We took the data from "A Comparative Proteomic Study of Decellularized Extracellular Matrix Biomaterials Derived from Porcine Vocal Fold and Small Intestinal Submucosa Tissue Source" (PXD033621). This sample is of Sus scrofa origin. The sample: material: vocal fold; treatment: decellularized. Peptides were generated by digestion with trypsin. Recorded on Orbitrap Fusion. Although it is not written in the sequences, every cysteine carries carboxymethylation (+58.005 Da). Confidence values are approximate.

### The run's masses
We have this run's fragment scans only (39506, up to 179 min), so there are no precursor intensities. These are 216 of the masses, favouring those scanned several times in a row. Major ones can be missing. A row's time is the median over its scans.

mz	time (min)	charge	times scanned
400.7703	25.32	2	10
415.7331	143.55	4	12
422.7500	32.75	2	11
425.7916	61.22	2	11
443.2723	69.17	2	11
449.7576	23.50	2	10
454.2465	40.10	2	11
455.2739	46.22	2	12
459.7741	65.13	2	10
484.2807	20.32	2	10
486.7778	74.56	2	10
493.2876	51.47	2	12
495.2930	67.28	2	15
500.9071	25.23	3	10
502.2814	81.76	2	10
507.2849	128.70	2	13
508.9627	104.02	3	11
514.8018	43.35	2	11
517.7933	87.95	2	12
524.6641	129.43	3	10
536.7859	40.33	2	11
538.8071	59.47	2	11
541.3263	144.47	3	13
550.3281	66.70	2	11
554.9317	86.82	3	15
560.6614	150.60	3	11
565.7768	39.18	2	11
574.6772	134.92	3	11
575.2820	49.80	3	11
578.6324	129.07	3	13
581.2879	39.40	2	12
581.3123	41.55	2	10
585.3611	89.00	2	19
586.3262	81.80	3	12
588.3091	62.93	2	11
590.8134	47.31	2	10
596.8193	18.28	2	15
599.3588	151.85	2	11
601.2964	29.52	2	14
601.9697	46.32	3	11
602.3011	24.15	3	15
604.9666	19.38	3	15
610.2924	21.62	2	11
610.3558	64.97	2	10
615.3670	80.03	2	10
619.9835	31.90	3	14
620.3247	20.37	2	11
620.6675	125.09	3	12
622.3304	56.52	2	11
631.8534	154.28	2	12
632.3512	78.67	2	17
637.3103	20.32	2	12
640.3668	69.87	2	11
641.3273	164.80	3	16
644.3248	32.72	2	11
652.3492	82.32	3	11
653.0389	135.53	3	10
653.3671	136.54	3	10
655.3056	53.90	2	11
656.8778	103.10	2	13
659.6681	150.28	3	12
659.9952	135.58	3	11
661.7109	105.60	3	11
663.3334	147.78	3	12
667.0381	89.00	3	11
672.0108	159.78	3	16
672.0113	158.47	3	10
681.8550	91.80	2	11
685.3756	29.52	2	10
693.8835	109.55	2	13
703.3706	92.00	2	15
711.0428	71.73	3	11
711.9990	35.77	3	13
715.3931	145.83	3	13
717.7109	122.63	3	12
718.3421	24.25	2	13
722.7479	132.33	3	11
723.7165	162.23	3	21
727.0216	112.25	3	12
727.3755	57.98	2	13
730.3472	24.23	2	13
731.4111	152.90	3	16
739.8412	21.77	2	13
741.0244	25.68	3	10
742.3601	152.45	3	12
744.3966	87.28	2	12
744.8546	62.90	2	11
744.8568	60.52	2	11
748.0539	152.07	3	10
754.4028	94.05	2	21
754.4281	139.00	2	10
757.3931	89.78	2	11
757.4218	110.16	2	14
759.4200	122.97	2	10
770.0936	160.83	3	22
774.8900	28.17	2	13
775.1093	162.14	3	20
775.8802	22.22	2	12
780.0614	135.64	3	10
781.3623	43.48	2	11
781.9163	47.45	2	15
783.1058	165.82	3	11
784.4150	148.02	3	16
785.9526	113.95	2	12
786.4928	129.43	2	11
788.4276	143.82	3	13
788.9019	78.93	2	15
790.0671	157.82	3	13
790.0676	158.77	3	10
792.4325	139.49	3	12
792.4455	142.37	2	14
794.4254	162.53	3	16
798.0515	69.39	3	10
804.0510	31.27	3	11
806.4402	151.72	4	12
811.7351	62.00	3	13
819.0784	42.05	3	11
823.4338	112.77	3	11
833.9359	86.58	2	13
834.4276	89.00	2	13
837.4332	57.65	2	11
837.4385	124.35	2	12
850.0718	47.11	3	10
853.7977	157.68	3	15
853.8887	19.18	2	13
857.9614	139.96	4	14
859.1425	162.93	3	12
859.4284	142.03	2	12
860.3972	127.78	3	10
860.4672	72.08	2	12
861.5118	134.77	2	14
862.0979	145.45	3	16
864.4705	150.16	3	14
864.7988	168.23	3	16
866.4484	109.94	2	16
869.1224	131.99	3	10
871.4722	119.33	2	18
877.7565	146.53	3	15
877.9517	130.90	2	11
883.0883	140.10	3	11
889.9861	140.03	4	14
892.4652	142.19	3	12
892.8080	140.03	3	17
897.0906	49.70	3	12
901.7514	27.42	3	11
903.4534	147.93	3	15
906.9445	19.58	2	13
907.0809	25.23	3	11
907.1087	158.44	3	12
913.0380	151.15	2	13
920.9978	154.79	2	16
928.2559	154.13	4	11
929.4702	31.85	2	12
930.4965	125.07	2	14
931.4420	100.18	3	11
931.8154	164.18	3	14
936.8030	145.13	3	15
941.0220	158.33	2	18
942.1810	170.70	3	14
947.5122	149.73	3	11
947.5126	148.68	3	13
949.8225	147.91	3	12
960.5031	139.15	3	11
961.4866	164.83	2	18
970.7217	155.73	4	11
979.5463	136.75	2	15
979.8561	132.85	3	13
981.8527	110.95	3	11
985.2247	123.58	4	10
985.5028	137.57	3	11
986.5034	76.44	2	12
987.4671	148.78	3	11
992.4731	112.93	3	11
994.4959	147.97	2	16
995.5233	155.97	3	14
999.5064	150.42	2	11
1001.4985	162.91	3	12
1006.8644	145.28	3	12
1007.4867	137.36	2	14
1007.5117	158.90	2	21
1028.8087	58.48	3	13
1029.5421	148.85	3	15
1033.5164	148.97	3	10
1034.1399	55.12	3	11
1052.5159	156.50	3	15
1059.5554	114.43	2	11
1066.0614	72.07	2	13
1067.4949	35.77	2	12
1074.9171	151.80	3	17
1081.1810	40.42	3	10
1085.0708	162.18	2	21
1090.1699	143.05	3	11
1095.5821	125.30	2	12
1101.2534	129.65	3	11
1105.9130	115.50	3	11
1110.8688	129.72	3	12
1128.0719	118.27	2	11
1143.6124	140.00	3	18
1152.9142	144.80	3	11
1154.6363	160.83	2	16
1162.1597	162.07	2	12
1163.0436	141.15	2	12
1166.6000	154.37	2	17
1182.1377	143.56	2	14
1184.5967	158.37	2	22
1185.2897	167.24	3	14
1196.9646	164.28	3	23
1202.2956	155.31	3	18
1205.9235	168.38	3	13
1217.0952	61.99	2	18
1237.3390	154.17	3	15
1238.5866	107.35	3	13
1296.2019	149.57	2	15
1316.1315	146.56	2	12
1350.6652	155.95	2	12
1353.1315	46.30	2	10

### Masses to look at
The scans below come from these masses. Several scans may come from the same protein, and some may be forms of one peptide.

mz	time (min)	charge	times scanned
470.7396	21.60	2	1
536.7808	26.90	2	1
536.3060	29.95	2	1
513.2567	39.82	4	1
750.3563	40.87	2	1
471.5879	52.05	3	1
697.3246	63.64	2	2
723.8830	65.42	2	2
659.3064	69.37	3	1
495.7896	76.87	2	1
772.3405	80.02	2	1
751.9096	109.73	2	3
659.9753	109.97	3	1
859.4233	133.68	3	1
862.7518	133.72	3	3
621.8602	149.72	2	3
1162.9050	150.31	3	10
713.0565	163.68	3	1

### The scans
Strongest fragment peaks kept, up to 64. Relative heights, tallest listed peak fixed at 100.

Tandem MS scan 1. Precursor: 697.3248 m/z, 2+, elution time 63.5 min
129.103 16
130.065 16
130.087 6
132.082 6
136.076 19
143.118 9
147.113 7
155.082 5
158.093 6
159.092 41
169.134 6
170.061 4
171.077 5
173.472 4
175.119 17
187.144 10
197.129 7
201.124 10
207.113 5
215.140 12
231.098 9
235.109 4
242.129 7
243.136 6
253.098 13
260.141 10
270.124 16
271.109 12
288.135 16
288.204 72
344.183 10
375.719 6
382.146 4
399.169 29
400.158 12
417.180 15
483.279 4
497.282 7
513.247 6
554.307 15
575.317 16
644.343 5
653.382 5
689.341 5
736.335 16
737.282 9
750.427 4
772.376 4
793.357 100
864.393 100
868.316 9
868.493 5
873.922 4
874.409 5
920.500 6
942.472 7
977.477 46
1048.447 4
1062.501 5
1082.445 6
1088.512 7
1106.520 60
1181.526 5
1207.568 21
Proposed sequence: WTELAGCTADLR
Posterior probability: 99%
Lower-ranked matches: n/a
Source protein: Lectin, mannose binding 2 (A0A8D2BUM3)
Fragment assignments:
y1-NH3	158.093
imm W	159.092
y1	175.119
internal EL-CO	215.140
internal TE	231.098
internal EL	243.136
a2	260.141
b2-H2O	270.124
b2	288.135
y2	288.204
internal TEL	344.183
b3-H2O	399.169
b3	417.180
y5	575.317
y6	736.335
y7	793.357
y8	864.393
y9	977.477
y10-H2O	1088.512
y10	1106.520
y11	1207.568

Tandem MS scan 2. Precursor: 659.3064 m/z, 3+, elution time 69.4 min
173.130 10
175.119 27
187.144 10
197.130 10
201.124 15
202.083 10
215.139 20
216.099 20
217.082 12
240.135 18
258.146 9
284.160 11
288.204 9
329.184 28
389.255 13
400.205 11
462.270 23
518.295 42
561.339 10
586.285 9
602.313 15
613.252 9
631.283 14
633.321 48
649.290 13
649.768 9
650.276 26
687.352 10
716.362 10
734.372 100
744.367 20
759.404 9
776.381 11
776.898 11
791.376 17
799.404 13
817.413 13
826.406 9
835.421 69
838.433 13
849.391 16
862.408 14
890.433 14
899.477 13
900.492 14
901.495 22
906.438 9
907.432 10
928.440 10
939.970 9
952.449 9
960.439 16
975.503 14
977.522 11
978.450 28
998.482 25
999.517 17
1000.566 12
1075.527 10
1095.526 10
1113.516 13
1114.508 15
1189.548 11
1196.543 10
Proposed sequence: EKEFDITDYTTDETLR
Posterior probability: 99%
Lower-ranked matches: n/a
Source protein: Collagen alpha-5(VI) chain (COL6A5, A0A8D1H7U8)
Fragment assignments:
y1	175.119
internal IT-CO	187.144
internal IT-H2O	197.130
internal IT	215.139
internal TD	217.082
b2-H2O	240.135
b2	258.146
y2	288.204
y3	389.255
y4	518.295
b5-H2O	631.283
y5	633.321
b5	649.290
y6-H2O	716.362
y6	734.372
b6-H2O	744.367
y7-H2O	817.413
y7	835.421
b8-H2O	960.439
b8	978.450
y8	998.482
y9	1113.516
y10-H2O	1196.543

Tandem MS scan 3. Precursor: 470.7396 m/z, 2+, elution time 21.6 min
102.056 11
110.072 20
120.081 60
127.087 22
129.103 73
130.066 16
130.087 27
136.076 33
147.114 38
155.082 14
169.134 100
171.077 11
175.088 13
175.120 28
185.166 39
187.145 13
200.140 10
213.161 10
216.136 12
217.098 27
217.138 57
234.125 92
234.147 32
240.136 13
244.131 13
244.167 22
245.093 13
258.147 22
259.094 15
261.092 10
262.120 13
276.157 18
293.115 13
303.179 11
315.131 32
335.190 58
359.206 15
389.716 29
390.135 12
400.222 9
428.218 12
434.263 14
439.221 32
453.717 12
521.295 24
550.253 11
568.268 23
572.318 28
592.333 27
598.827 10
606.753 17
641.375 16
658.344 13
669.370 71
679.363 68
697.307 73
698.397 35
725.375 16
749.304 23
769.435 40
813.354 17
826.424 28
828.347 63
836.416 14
Proposed sequence: NFSASSISK
Posterior probability: 99%
Lower-ranked matches: n/a
Source protein: Triadin (TRDN, A0A4X1TLS9)
Fragment assignments:
imm F	120.081
y1-H2O	129.103
y1-NH3	130.087
y1	147.114
y2-H2O	216.136
a2	234.125
y2	234.147
b2-NH3	245.093
b2	262.120
y4	434.263
y5	521.295
y6	592.333
y7	679.363

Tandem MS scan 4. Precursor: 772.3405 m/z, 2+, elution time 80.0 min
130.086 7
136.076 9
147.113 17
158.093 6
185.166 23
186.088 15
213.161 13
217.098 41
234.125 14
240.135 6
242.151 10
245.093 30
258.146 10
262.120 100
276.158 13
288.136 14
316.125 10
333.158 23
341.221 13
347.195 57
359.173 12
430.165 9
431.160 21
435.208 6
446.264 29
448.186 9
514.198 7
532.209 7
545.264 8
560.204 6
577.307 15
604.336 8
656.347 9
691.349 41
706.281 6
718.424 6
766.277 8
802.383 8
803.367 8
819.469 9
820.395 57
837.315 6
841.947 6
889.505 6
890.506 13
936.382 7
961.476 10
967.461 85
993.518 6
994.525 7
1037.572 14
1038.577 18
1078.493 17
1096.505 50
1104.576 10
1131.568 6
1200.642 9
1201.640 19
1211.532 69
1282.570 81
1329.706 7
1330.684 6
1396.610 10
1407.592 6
Proposed sequence: FNADEFENMVAEK
Posterior probability: 99%
Lower-ranked matches: n/a
Source protein: Large ribosomal subunit protein uL16 (RPL10, Q29195)
Fragment assignments:
y1-NH3	130.086
y1	147.113
internal NA-CO	158.093
internal NA	186.088
a2	234.125
b2-NH3	245.093
y2-H2O	258.146
b2	262.120
y2	276.158
b3	333.158
y3	347.195
b4-NH3	431.160
y4	446.264
b4	448.186
b5-NH3	560.204
y5	577.307
y6	691.349
b6-H2O	706.281
y7-H2O	802.383
y7-NH3	803.367
y7	820.395
y8	967.461
y9-H2O	1078.493
y9	1096.505
y10	1211.532
y11	1282.570
y12	1396.610

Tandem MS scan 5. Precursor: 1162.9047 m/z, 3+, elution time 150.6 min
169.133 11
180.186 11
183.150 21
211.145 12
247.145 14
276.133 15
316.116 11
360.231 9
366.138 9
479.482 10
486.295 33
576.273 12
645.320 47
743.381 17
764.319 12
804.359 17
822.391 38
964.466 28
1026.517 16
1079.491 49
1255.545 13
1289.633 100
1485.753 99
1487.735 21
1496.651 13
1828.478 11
Proposed sequence: VFLDEAFGFDNTGTFQVLPVPLN[Deamidated]GEYEPLEK
Posterior probability: 90%
Lower-ranked matches: n/a
Source protein: Collagen alpha-5(VI) chain (COL6A5, A0A8D1H7U8)
Fragment assignments:
internal LP-CO	183.150
internal LP	211.145
b2	247.145
internal FQ	276.133
internal DEA	316.116
b3	360.231
y4	486.295
y11²⁺	645.320
y13²⁺	743.381
y8	964.466
y9	1079.491
y11	1289.633
y13	1485.753

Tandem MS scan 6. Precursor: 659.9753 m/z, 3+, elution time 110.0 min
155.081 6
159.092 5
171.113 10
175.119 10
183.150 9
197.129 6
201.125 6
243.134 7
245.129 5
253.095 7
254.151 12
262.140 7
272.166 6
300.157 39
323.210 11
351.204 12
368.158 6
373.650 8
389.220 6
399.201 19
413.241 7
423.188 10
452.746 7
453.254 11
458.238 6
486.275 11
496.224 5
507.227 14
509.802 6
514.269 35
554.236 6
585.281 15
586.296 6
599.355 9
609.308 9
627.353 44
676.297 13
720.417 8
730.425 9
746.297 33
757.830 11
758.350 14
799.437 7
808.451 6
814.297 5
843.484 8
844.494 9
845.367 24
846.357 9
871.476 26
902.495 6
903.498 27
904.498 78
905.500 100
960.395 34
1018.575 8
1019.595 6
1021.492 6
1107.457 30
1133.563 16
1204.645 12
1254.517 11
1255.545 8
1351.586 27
Proposed sequence: LPGPVYPFFDVCWHDK
Posterior probability: 99%
Lower-ranked matches: n/a
Source protein: Tripartite motif-containing protein 72 (MG53, A0A1W6R2B4)
Fragment assignments:
imm W	159.092
a2	183.150
internal GPV	254.151
y2	262.140
internal PGPV	351.204
y5²⁺	373.650
y3	399.201
y6²⁺	423.188
internal PFFD	507.227
internal PGPVY	514.269
y8²⁺	554.236
y4	585.281
a6	599.355
b6	627.353
y10²⁺	676.297
y5	746.297
y11²⁺	757.830
a8	843.484
y6	845.367
b8	871.476
y7	960.395
y8	1107.457
y10	1351.586

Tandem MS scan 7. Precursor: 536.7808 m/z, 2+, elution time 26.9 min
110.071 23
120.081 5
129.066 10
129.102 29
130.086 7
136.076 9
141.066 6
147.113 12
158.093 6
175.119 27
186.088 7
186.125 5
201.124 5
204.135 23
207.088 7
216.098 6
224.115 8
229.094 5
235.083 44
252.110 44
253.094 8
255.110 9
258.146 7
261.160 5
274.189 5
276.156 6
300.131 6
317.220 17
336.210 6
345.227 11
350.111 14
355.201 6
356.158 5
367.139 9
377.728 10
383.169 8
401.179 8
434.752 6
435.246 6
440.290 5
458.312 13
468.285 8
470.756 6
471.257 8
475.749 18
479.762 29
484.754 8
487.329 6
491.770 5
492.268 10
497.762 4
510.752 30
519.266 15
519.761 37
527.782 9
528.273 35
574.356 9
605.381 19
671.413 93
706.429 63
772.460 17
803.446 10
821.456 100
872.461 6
Proposed sequence: NHDTFLAVR
Posterior probability: 99%
Lower-ranked matches: n/a
Source protein: Lectin, mannose binding 2 (A0A8D2BUM3)
Fragment assignments:
imm H	110.071
imm F	120.081
y1-NH3	158.093
y1	175.119
a2	224.115
b2-NH3	235.083
b2	252.110
internal HD	253.094
internal FL	261.160
y2	274.189
y3	345.227
b3-NH3	350.111
b6-NH3²⁺	356.158
b3	367.139
y4	458.312
y8-H2O²⁺	470.756
y8²⁺	479.762
parent-H2O²⁺	527.782
parent-NH3²⁺	528.273
y5	605.381
y6	706.429
y7-H2O	803.446
y7	821.456
Another precursor seems to contribute: AGGNTPSGLLGK (2+, m/z 536.29): b2 129.066, y1 147.113, b3 186.088, y2 204.135, b4 300.131, y3 317.220, b5 401.179, y5 487.329, y6 574.356, y7 671.413, y8 772.460

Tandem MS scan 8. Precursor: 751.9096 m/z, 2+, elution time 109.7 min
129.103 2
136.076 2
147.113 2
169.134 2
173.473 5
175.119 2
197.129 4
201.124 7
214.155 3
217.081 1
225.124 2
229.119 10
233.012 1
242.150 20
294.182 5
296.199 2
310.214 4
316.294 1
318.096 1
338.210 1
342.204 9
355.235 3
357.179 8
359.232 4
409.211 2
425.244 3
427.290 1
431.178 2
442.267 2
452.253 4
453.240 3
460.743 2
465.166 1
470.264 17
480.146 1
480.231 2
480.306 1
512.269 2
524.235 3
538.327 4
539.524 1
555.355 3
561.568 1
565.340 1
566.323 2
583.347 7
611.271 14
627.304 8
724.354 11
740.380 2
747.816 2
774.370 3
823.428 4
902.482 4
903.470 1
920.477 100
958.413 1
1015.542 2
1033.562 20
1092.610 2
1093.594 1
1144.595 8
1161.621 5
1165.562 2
Proposed sequence: LDIQLPVISDDFK
Posterior probability: 99%
Lower-ranked matches: n/a
Source protein: Tripartite motif-containing protein 72 (MG53, A0A1W6R2B4)
Fragment assignments:
y1-H2O	129.103
y1	147.113
internal PV-CO	169.134
internal PV	197.129
a2	201.124
internal IQ-CO	214.155
b2	229.119
internal IQ	242.150
y2	294.182
internal LPV	310.214
internal SDD	318.096
b3	342.204
internal IQL	355.235
internal DIQ	357.179
y3	409.211
internal ISDD	431.178
a4	442.267
b4-H2O	452.253
b4-NH3	453.240
y8²⁺	460.743
internal SDDF	465.166
b4	470.264
y4	524.235
a5	555.355
b5-H2O	565.340
b5-NH3	566.323
b5	583.347
y5	611.271
internal PVISDD	627.304
y6	724.354
y7	823.428
y8	920.477
y9-H2O	1015.542
y9	1033.562
y10-NH3	1144.595
y10	1161.621

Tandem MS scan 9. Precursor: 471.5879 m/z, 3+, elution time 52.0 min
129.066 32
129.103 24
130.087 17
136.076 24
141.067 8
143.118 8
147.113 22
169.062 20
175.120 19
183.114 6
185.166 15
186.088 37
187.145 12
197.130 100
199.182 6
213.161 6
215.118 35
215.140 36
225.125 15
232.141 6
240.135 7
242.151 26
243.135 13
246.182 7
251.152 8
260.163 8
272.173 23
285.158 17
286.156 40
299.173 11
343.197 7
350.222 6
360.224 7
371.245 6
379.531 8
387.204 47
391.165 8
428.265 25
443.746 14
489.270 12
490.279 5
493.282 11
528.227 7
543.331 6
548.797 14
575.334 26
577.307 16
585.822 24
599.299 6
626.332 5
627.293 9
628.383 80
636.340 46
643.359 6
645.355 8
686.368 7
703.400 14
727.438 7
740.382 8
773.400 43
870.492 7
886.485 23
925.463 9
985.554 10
Proposed sequence: EIGQVLHFENVK
Posterior probability: 99%
Lower-ranked matches: n/a
Source protein: Serpin B5 (SERPINB5, F1SMW3)
Fragment assignments:
y1-H2O	129.103
y1-NH3	130.087
y1	147.113
a2	215.140
b2-H2O	225.125
b2	243.135
y2	246.182
internal GQV	285.158
internal IGQ	299.173
y3-NH3	343.197
internal VLH	350.222
y3	360.224
y6²⁺	387.204
internal FEN	391.165
y7²⁺	443.746
y4	489.270
y8²⁺	493.282
internal HFEN	528.227
y9-NH3²⁺	548.797
y10-NH3²⁺	577.307
y10²⁺	585.822
y5	636.340
y6	773.400
y7	886.485
y8	985.554

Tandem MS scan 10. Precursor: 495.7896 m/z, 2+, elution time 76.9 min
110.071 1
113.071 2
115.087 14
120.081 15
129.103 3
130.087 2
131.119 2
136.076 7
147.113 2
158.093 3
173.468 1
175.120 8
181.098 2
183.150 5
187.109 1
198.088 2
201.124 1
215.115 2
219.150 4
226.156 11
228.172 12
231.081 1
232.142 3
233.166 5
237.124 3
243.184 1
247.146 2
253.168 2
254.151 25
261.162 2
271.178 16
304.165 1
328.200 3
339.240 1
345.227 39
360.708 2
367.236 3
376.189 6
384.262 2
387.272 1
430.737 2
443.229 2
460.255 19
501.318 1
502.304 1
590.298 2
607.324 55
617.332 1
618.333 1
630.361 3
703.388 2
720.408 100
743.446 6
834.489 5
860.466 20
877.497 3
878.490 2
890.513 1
Proposed sequence: IR[Deamidated]IFDLGR
Posterior probability: 90%
Lower-ranked matches: n/a
Source protein: Large ribosomal subunit protein uL16 (RPL10, Q29195)
Fragment assignments:
imm F	120.081
y1-NH3	158.093
y1	175.120
y2-NH3	215.115
y2	232.142
internal IF-CO	233.166
a2	243.184
b2-H2O	253.168
b2-NH3	254.151
internal IF	261.162
b2	271.178
y5²⁺	304.165
y3-NH3	328.200
y3	345.227
y6²⁺	360.708
b3-NH3	367.236
internal IFD	376.189
b3	384.262
y7-NH3²⁺	430.737
y4-NH3	443.229
y4	460.255
y5-NH3	590.298
y5	607.324
y6-NH3	703.388
y6	720.408
y7-NH3	860.466
y7	877.497

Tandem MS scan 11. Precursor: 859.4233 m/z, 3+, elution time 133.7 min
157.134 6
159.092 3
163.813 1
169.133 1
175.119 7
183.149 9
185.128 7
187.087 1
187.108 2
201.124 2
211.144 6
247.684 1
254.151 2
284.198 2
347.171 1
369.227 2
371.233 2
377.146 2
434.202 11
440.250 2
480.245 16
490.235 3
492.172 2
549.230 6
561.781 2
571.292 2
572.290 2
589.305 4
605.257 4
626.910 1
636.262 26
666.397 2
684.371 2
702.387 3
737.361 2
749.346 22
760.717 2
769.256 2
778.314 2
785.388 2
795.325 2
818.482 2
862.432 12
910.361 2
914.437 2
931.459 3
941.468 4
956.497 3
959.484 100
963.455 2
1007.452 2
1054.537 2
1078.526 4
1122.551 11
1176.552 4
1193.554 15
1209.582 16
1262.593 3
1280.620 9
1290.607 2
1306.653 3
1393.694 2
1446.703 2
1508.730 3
Proposed sequence: ALVSSMLDTFDIASYPLISDSGDR isolated at M+3
Posterior probability: 99%
Lower-ranked matches: n/a
Source protein: Collagen alpha-5(VI) chain (COL6A5, A0A8D1H7U8)
Fragment assignments:
a2	157.134
y1	175.119
internal PL-CO	183.149
b2	185.128
internal VS	187.108
internal IS	201.124
internal PL	211.144
b3	284.198
y3	347.171
b4	371.233
y4	434.202
b5-H2O	440.250
y9²⁺	480.245
y5	549.230
y10²⁺	561.781
b6-H2O	571.292
b6	589.305
y6	636.262
b7-H2O	684.371
b7	702.387
y7	749.346
y8	862.432
y9-H2O	941.468
y9	959.484
y10	1122.551
y11	1209.582
y12	1280.620
y13	1393.694
y14	1508.730

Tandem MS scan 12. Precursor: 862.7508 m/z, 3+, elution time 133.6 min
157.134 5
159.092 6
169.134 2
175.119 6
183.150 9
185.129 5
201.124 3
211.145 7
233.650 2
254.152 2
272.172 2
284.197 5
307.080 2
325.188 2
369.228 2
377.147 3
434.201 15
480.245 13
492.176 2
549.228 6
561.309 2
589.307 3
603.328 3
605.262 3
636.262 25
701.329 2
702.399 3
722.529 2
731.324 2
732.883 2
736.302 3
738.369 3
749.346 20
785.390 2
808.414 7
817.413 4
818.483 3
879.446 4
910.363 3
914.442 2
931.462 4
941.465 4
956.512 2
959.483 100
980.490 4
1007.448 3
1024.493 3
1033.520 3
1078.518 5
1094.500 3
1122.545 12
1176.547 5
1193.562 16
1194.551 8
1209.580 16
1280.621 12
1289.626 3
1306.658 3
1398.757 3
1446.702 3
Proposed sequence: ALVSSMLDNFDIASYPLISDSGDR
Posterior probability: 99%
Lower-ranked matches: n/a
Source protein: a variant or close relative of Collagen alpha-5(VI) chain (COL6A5, A0A8D1H7U8)
Fragment assignments:
a2	157.134
y1	175.119
internal PL-CO	183.150
b2	185.129
internal IS	201.124
internal PL	211.145
b3	284.197
internal DNF	377.147
y4	434.201
y9²⁺	480.245
internal DNFD	492.176
y5	549.228
a6	561.309
b6	589.307
y6	636.262
b7	702.399
y7-H2O	731.324
y7	749.346
b8	817.413
b9-NH3	914.442
b9	931.462
y9-H2O	941.465
y9	959.483
b10	1078.518
y10	1122.545
b11-NH3	1176.547
b11	1193.562
y11	1209.580
y12	1280.621
b12-NH3	1289.626
b12	1306.658
b14-H2O	1446.702

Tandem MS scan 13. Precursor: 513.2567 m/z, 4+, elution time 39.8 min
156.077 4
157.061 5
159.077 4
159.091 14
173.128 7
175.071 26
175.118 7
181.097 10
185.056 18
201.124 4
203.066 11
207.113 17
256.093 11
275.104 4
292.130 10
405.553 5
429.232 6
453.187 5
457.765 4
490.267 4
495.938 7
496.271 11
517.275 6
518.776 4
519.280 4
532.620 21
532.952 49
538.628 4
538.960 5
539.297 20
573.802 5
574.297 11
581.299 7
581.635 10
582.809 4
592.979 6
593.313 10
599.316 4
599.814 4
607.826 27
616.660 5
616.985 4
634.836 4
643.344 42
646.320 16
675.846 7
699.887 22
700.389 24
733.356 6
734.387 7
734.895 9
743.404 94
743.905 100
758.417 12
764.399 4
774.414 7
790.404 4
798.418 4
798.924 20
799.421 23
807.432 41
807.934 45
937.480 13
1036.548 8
Proposed sequence: DSAYQSIAHYRPVSNVSR
Posterior probability: 99%
Lower-ranked matches: n/a
Source protein: LEM domain-containing protein (A0A8D0N109)
Fragment assignments:
internal SA	159.077
internal SI-CO	173.128
a2	175.071
y1	175.118
b2-H2O	185.056
internal SI	201.124
b2	203.066
b3-H2O	256.093
internal YQ	292.130
y10³⁺	405.553
y11³⁺	429.232
y8²⁺	457.765
y13³⁺	495.938
y13³⁺ M+1	496.271
y14³⁺	538.628
y14³⁺ M+1	538.960
y9²⁺	539.297
y15³⁺	592.979
y15³⁺ M+1	593.313
y10-NH3²⁺	599.316
y10-NH3²⁺ M+1	599.814
y10²⁺	607.826
y16³⁺	616.660
y11-NH3²⁺	634.836
y11²⁺	643.344
y12²⁺	699.887
y12²⁺ M+1	700.389
y13-NH3²⁺	734.895
y13²⁺	743.404
y13²⁺ M+1	743.905
y7	758.417
y14-NH3²⁺	798.924
y14-NH3²⁺ M+1	799.421
y14²⁺	807.432
y14²⁺ M+1	807.934

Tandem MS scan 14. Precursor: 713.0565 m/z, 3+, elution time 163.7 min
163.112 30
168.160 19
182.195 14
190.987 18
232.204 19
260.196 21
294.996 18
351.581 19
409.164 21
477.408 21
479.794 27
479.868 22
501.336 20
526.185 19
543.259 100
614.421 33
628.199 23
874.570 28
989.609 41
Proposed sequence: QLGGGTYTGEALDFILQIIK
Posterior probability: 90%
Lower-ranked matches: n/a
Source protein: Collagen alpha-5(VI) chain (COL6A5, A0A8D1H7U8)
Fragment assignments:
y2	260.196
y4	501.336
y5	614.421
y7	874.570
y8	989.609

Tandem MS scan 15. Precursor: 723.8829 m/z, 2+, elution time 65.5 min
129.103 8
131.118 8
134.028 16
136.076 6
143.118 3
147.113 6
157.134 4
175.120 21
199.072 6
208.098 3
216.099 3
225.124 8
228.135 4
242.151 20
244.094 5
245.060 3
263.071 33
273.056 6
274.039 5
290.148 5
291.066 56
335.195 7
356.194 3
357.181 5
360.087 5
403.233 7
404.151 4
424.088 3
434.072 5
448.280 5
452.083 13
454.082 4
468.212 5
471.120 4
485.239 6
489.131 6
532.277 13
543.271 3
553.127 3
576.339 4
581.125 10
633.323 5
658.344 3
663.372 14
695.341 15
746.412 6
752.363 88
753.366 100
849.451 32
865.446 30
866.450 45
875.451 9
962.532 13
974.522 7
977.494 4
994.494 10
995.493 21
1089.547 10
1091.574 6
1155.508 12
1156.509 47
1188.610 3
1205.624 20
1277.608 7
Proposed sequence: LQNEIWSQISTK
Posterior probability: 99%
Lower-ranked matches: n/a
Source protein: Collagen alpha-5(VI) chain (COL6A5, A0A8D1H7U8)
Fragment assignments:
y1-H2O	129.103
y1	147.113
b2-NH3	225.124
b2	242.151
y3	335.195
b3	356.194
y4	448.280
b4-NH3	468.212
b4	485.239
y5	576.339
y11-H2O²⁺	658.344
y6	663.372
y7	849.451
y8	962.532
y9	1091.574
y10-NH3	1188.610
y10	1205.624

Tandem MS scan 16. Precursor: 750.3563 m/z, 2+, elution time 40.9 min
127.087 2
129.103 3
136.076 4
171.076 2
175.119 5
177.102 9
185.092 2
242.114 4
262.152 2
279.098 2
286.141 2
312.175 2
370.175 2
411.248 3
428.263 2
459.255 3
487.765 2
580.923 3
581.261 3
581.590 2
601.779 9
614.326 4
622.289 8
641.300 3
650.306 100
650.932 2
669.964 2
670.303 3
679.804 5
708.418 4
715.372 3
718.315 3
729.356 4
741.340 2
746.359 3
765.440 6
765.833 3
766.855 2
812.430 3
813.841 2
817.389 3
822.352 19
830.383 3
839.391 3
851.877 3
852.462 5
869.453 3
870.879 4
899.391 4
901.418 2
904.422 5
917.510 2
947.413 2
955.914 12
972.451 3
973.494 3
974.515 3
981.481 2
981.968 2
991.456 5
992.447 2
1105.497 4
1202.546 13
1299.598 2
Proposed sequence: LSPPNSSASSFSYR
Posterior probability: 99%
Lower-ranked matches: n/a
Source protein: LEM domain-containing protein (A0A8D0N109)
Fragment assignments:
imm Y	136.076
y1	175.119
internal SP	185.092
y11²⁺	601.779
y12²⁺	650.306
y6	746.359
y7	817.389
y8	904.422
y9	991.456
y10	1105.497
y11	1202.546
y12	1299.598

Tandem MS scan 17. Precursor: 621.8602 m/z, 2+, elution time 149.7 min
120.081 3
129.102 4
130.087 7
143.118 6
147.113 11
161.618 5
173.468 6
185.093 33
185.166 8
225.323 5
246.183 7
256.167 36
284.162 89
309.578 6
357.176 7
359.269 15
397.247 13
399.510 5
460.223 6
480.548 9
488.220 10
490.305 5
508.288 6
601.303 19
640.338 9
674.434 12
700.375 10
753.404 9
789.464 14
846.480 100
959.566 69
Proposed sequence: [Acetyl]-AAVLGDALMLVK
Posterior probability: 99%
Lower-ranked matches: n/a
Source protein: Atypical kinase COQ8A, mitochondrial (COQ8A, A0A5G2R212)
Fragment assignments:
y1-H2O	129.102
y1-NH3	130.087
y1	147.113
b2	185.093
y2	246.183
a3	256.167
b3	284.162
y3	359.269
b4	397.247
y4	490.305
b7	640.338
y6	674.434
b8	753.404
y7	789.464
y8	846.480
y9	959.566

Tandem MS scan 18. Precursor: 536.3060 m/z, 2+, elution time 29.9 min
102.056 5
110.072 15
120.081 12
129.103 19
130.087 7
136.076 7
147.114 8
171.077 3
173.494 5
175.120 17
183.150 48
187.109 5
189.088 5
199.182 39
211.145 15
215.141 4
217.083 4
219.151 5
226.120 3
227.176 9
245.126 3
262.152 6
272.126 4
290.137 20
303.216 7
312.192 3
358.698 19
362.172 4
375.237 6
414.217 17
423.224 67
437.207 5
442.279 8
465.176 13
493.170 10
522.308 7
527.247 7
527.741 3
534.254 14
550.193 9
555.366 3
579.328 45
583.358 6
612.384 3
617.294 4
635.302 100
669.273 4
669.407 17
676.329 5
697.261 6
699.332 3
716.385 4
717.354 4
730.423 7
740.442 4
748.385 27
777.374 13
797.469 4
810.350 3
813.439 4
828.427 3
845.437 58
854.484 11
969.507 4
Proposed sequence: LLPITGNSEK
Posterior probability: 99%
Lower-ranked matches: n/a
Source protein: Collagen alpha-5(VI) chain (COL6A5, A0A8D1H7U8)
Fragment assignments:
imm E	102.056
y1-H2O	129.103
y1-NH3	130.087
y1	147.114
internal LP-CO	183.150
internal SE-CO	189.088
a2	199.182
internal LP	211.145
internal IT	215.141
internal SE	217.083
b2	227.176
internal PIT	312.192
y8-H2O²⁺	414.217
y8²⁺	423.224
y5	534.254
y6-H2O	617.294
y6	635.302
y7	748.385
y8	845.437

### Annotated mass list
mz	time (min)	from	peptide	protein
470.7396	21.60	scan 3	NFSASSISK	TRDN
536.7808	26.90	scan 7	NHDTFLAVR	Lectin, mannose binding 2 (A0A8D2BUM3)
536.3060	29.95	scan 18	LLPITGNSEK	COL6A5
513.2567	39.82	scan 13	DSAYQSIAHYRPVSNVSR	LEM domain-containing protein (A0A8D0N109)
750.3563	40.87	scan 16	LSPPNSSASSFSYR	LEM domain-containing protein (A0A8D0N109)
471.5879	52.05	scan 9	EIGQVLHFENVK	SERPINB5
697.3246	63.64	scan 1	WTELAGCTADLR	Lectin, mannose binding 2 (A0A8D2BUM3)
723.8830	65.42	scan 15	LQNEIWSQISTK	COL6A5
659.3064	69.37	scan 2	EKEFDITDYTTDETLR	COL6A5
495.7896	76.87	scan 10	IR[Deamidated]IFDLGR	RPL10
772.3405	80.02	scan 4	FNADEFENMVAEK	RPL10
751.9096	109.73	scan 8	LDIQLPVISDDFK	MG53
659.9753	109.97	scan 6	LPGPVYPFFDVCWHDK	MG53
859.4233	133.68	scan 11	ALVSSMLDTFDIASYPLISDSGDR isolated at M+3	COL6A5
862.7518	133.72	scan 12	ALVSSMLDNFDIASYPLISDSGDR	a variant or close relative of COL6A5
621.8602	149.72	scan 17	[Acetyl]-AAVLGDALMLVK	COQ8A
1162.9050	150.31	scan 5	VFLDEAFGFDNTGTFQVLPVPLN[Deamidated]GEYEPLEK	COL6A5
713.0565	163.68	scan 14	QLGGGTYTGEALDFILQIIK	COL6A5

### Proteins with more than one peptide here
- Scans 1 and 7: 2 peptides of Lectin, mannose binding 2 (A0A8D2BUM3). These scans cover residues 212-223 and 226-234 of its 372 residues.
- Scans 2, 5, 11, 12, 14, 15 and 18: 7 peptides of Collagen alpha-5(VI) chain (COL6A5, A0A8D1H7U8) or of its close relatives.
- Scans 4 and 10: 2 peptides of Large ribosomal subunit protein uL16 (RPL10, Q29195). These scans cover residues 31-38 and 176-188 of its 214 residues.
- Scans 6 and 8: 2 peptides of Tripartite motif-containing protein 72 (MG53, A0A1W6R2B4). These scans cover residues 261-273 and 445-460 of its 478 residues.
- Scans 13 and 16: 2 peptides of LEM domain-containing protein (A0A8D0N109). These scans cover residues 48-61 and 158-175 of its 257 residues.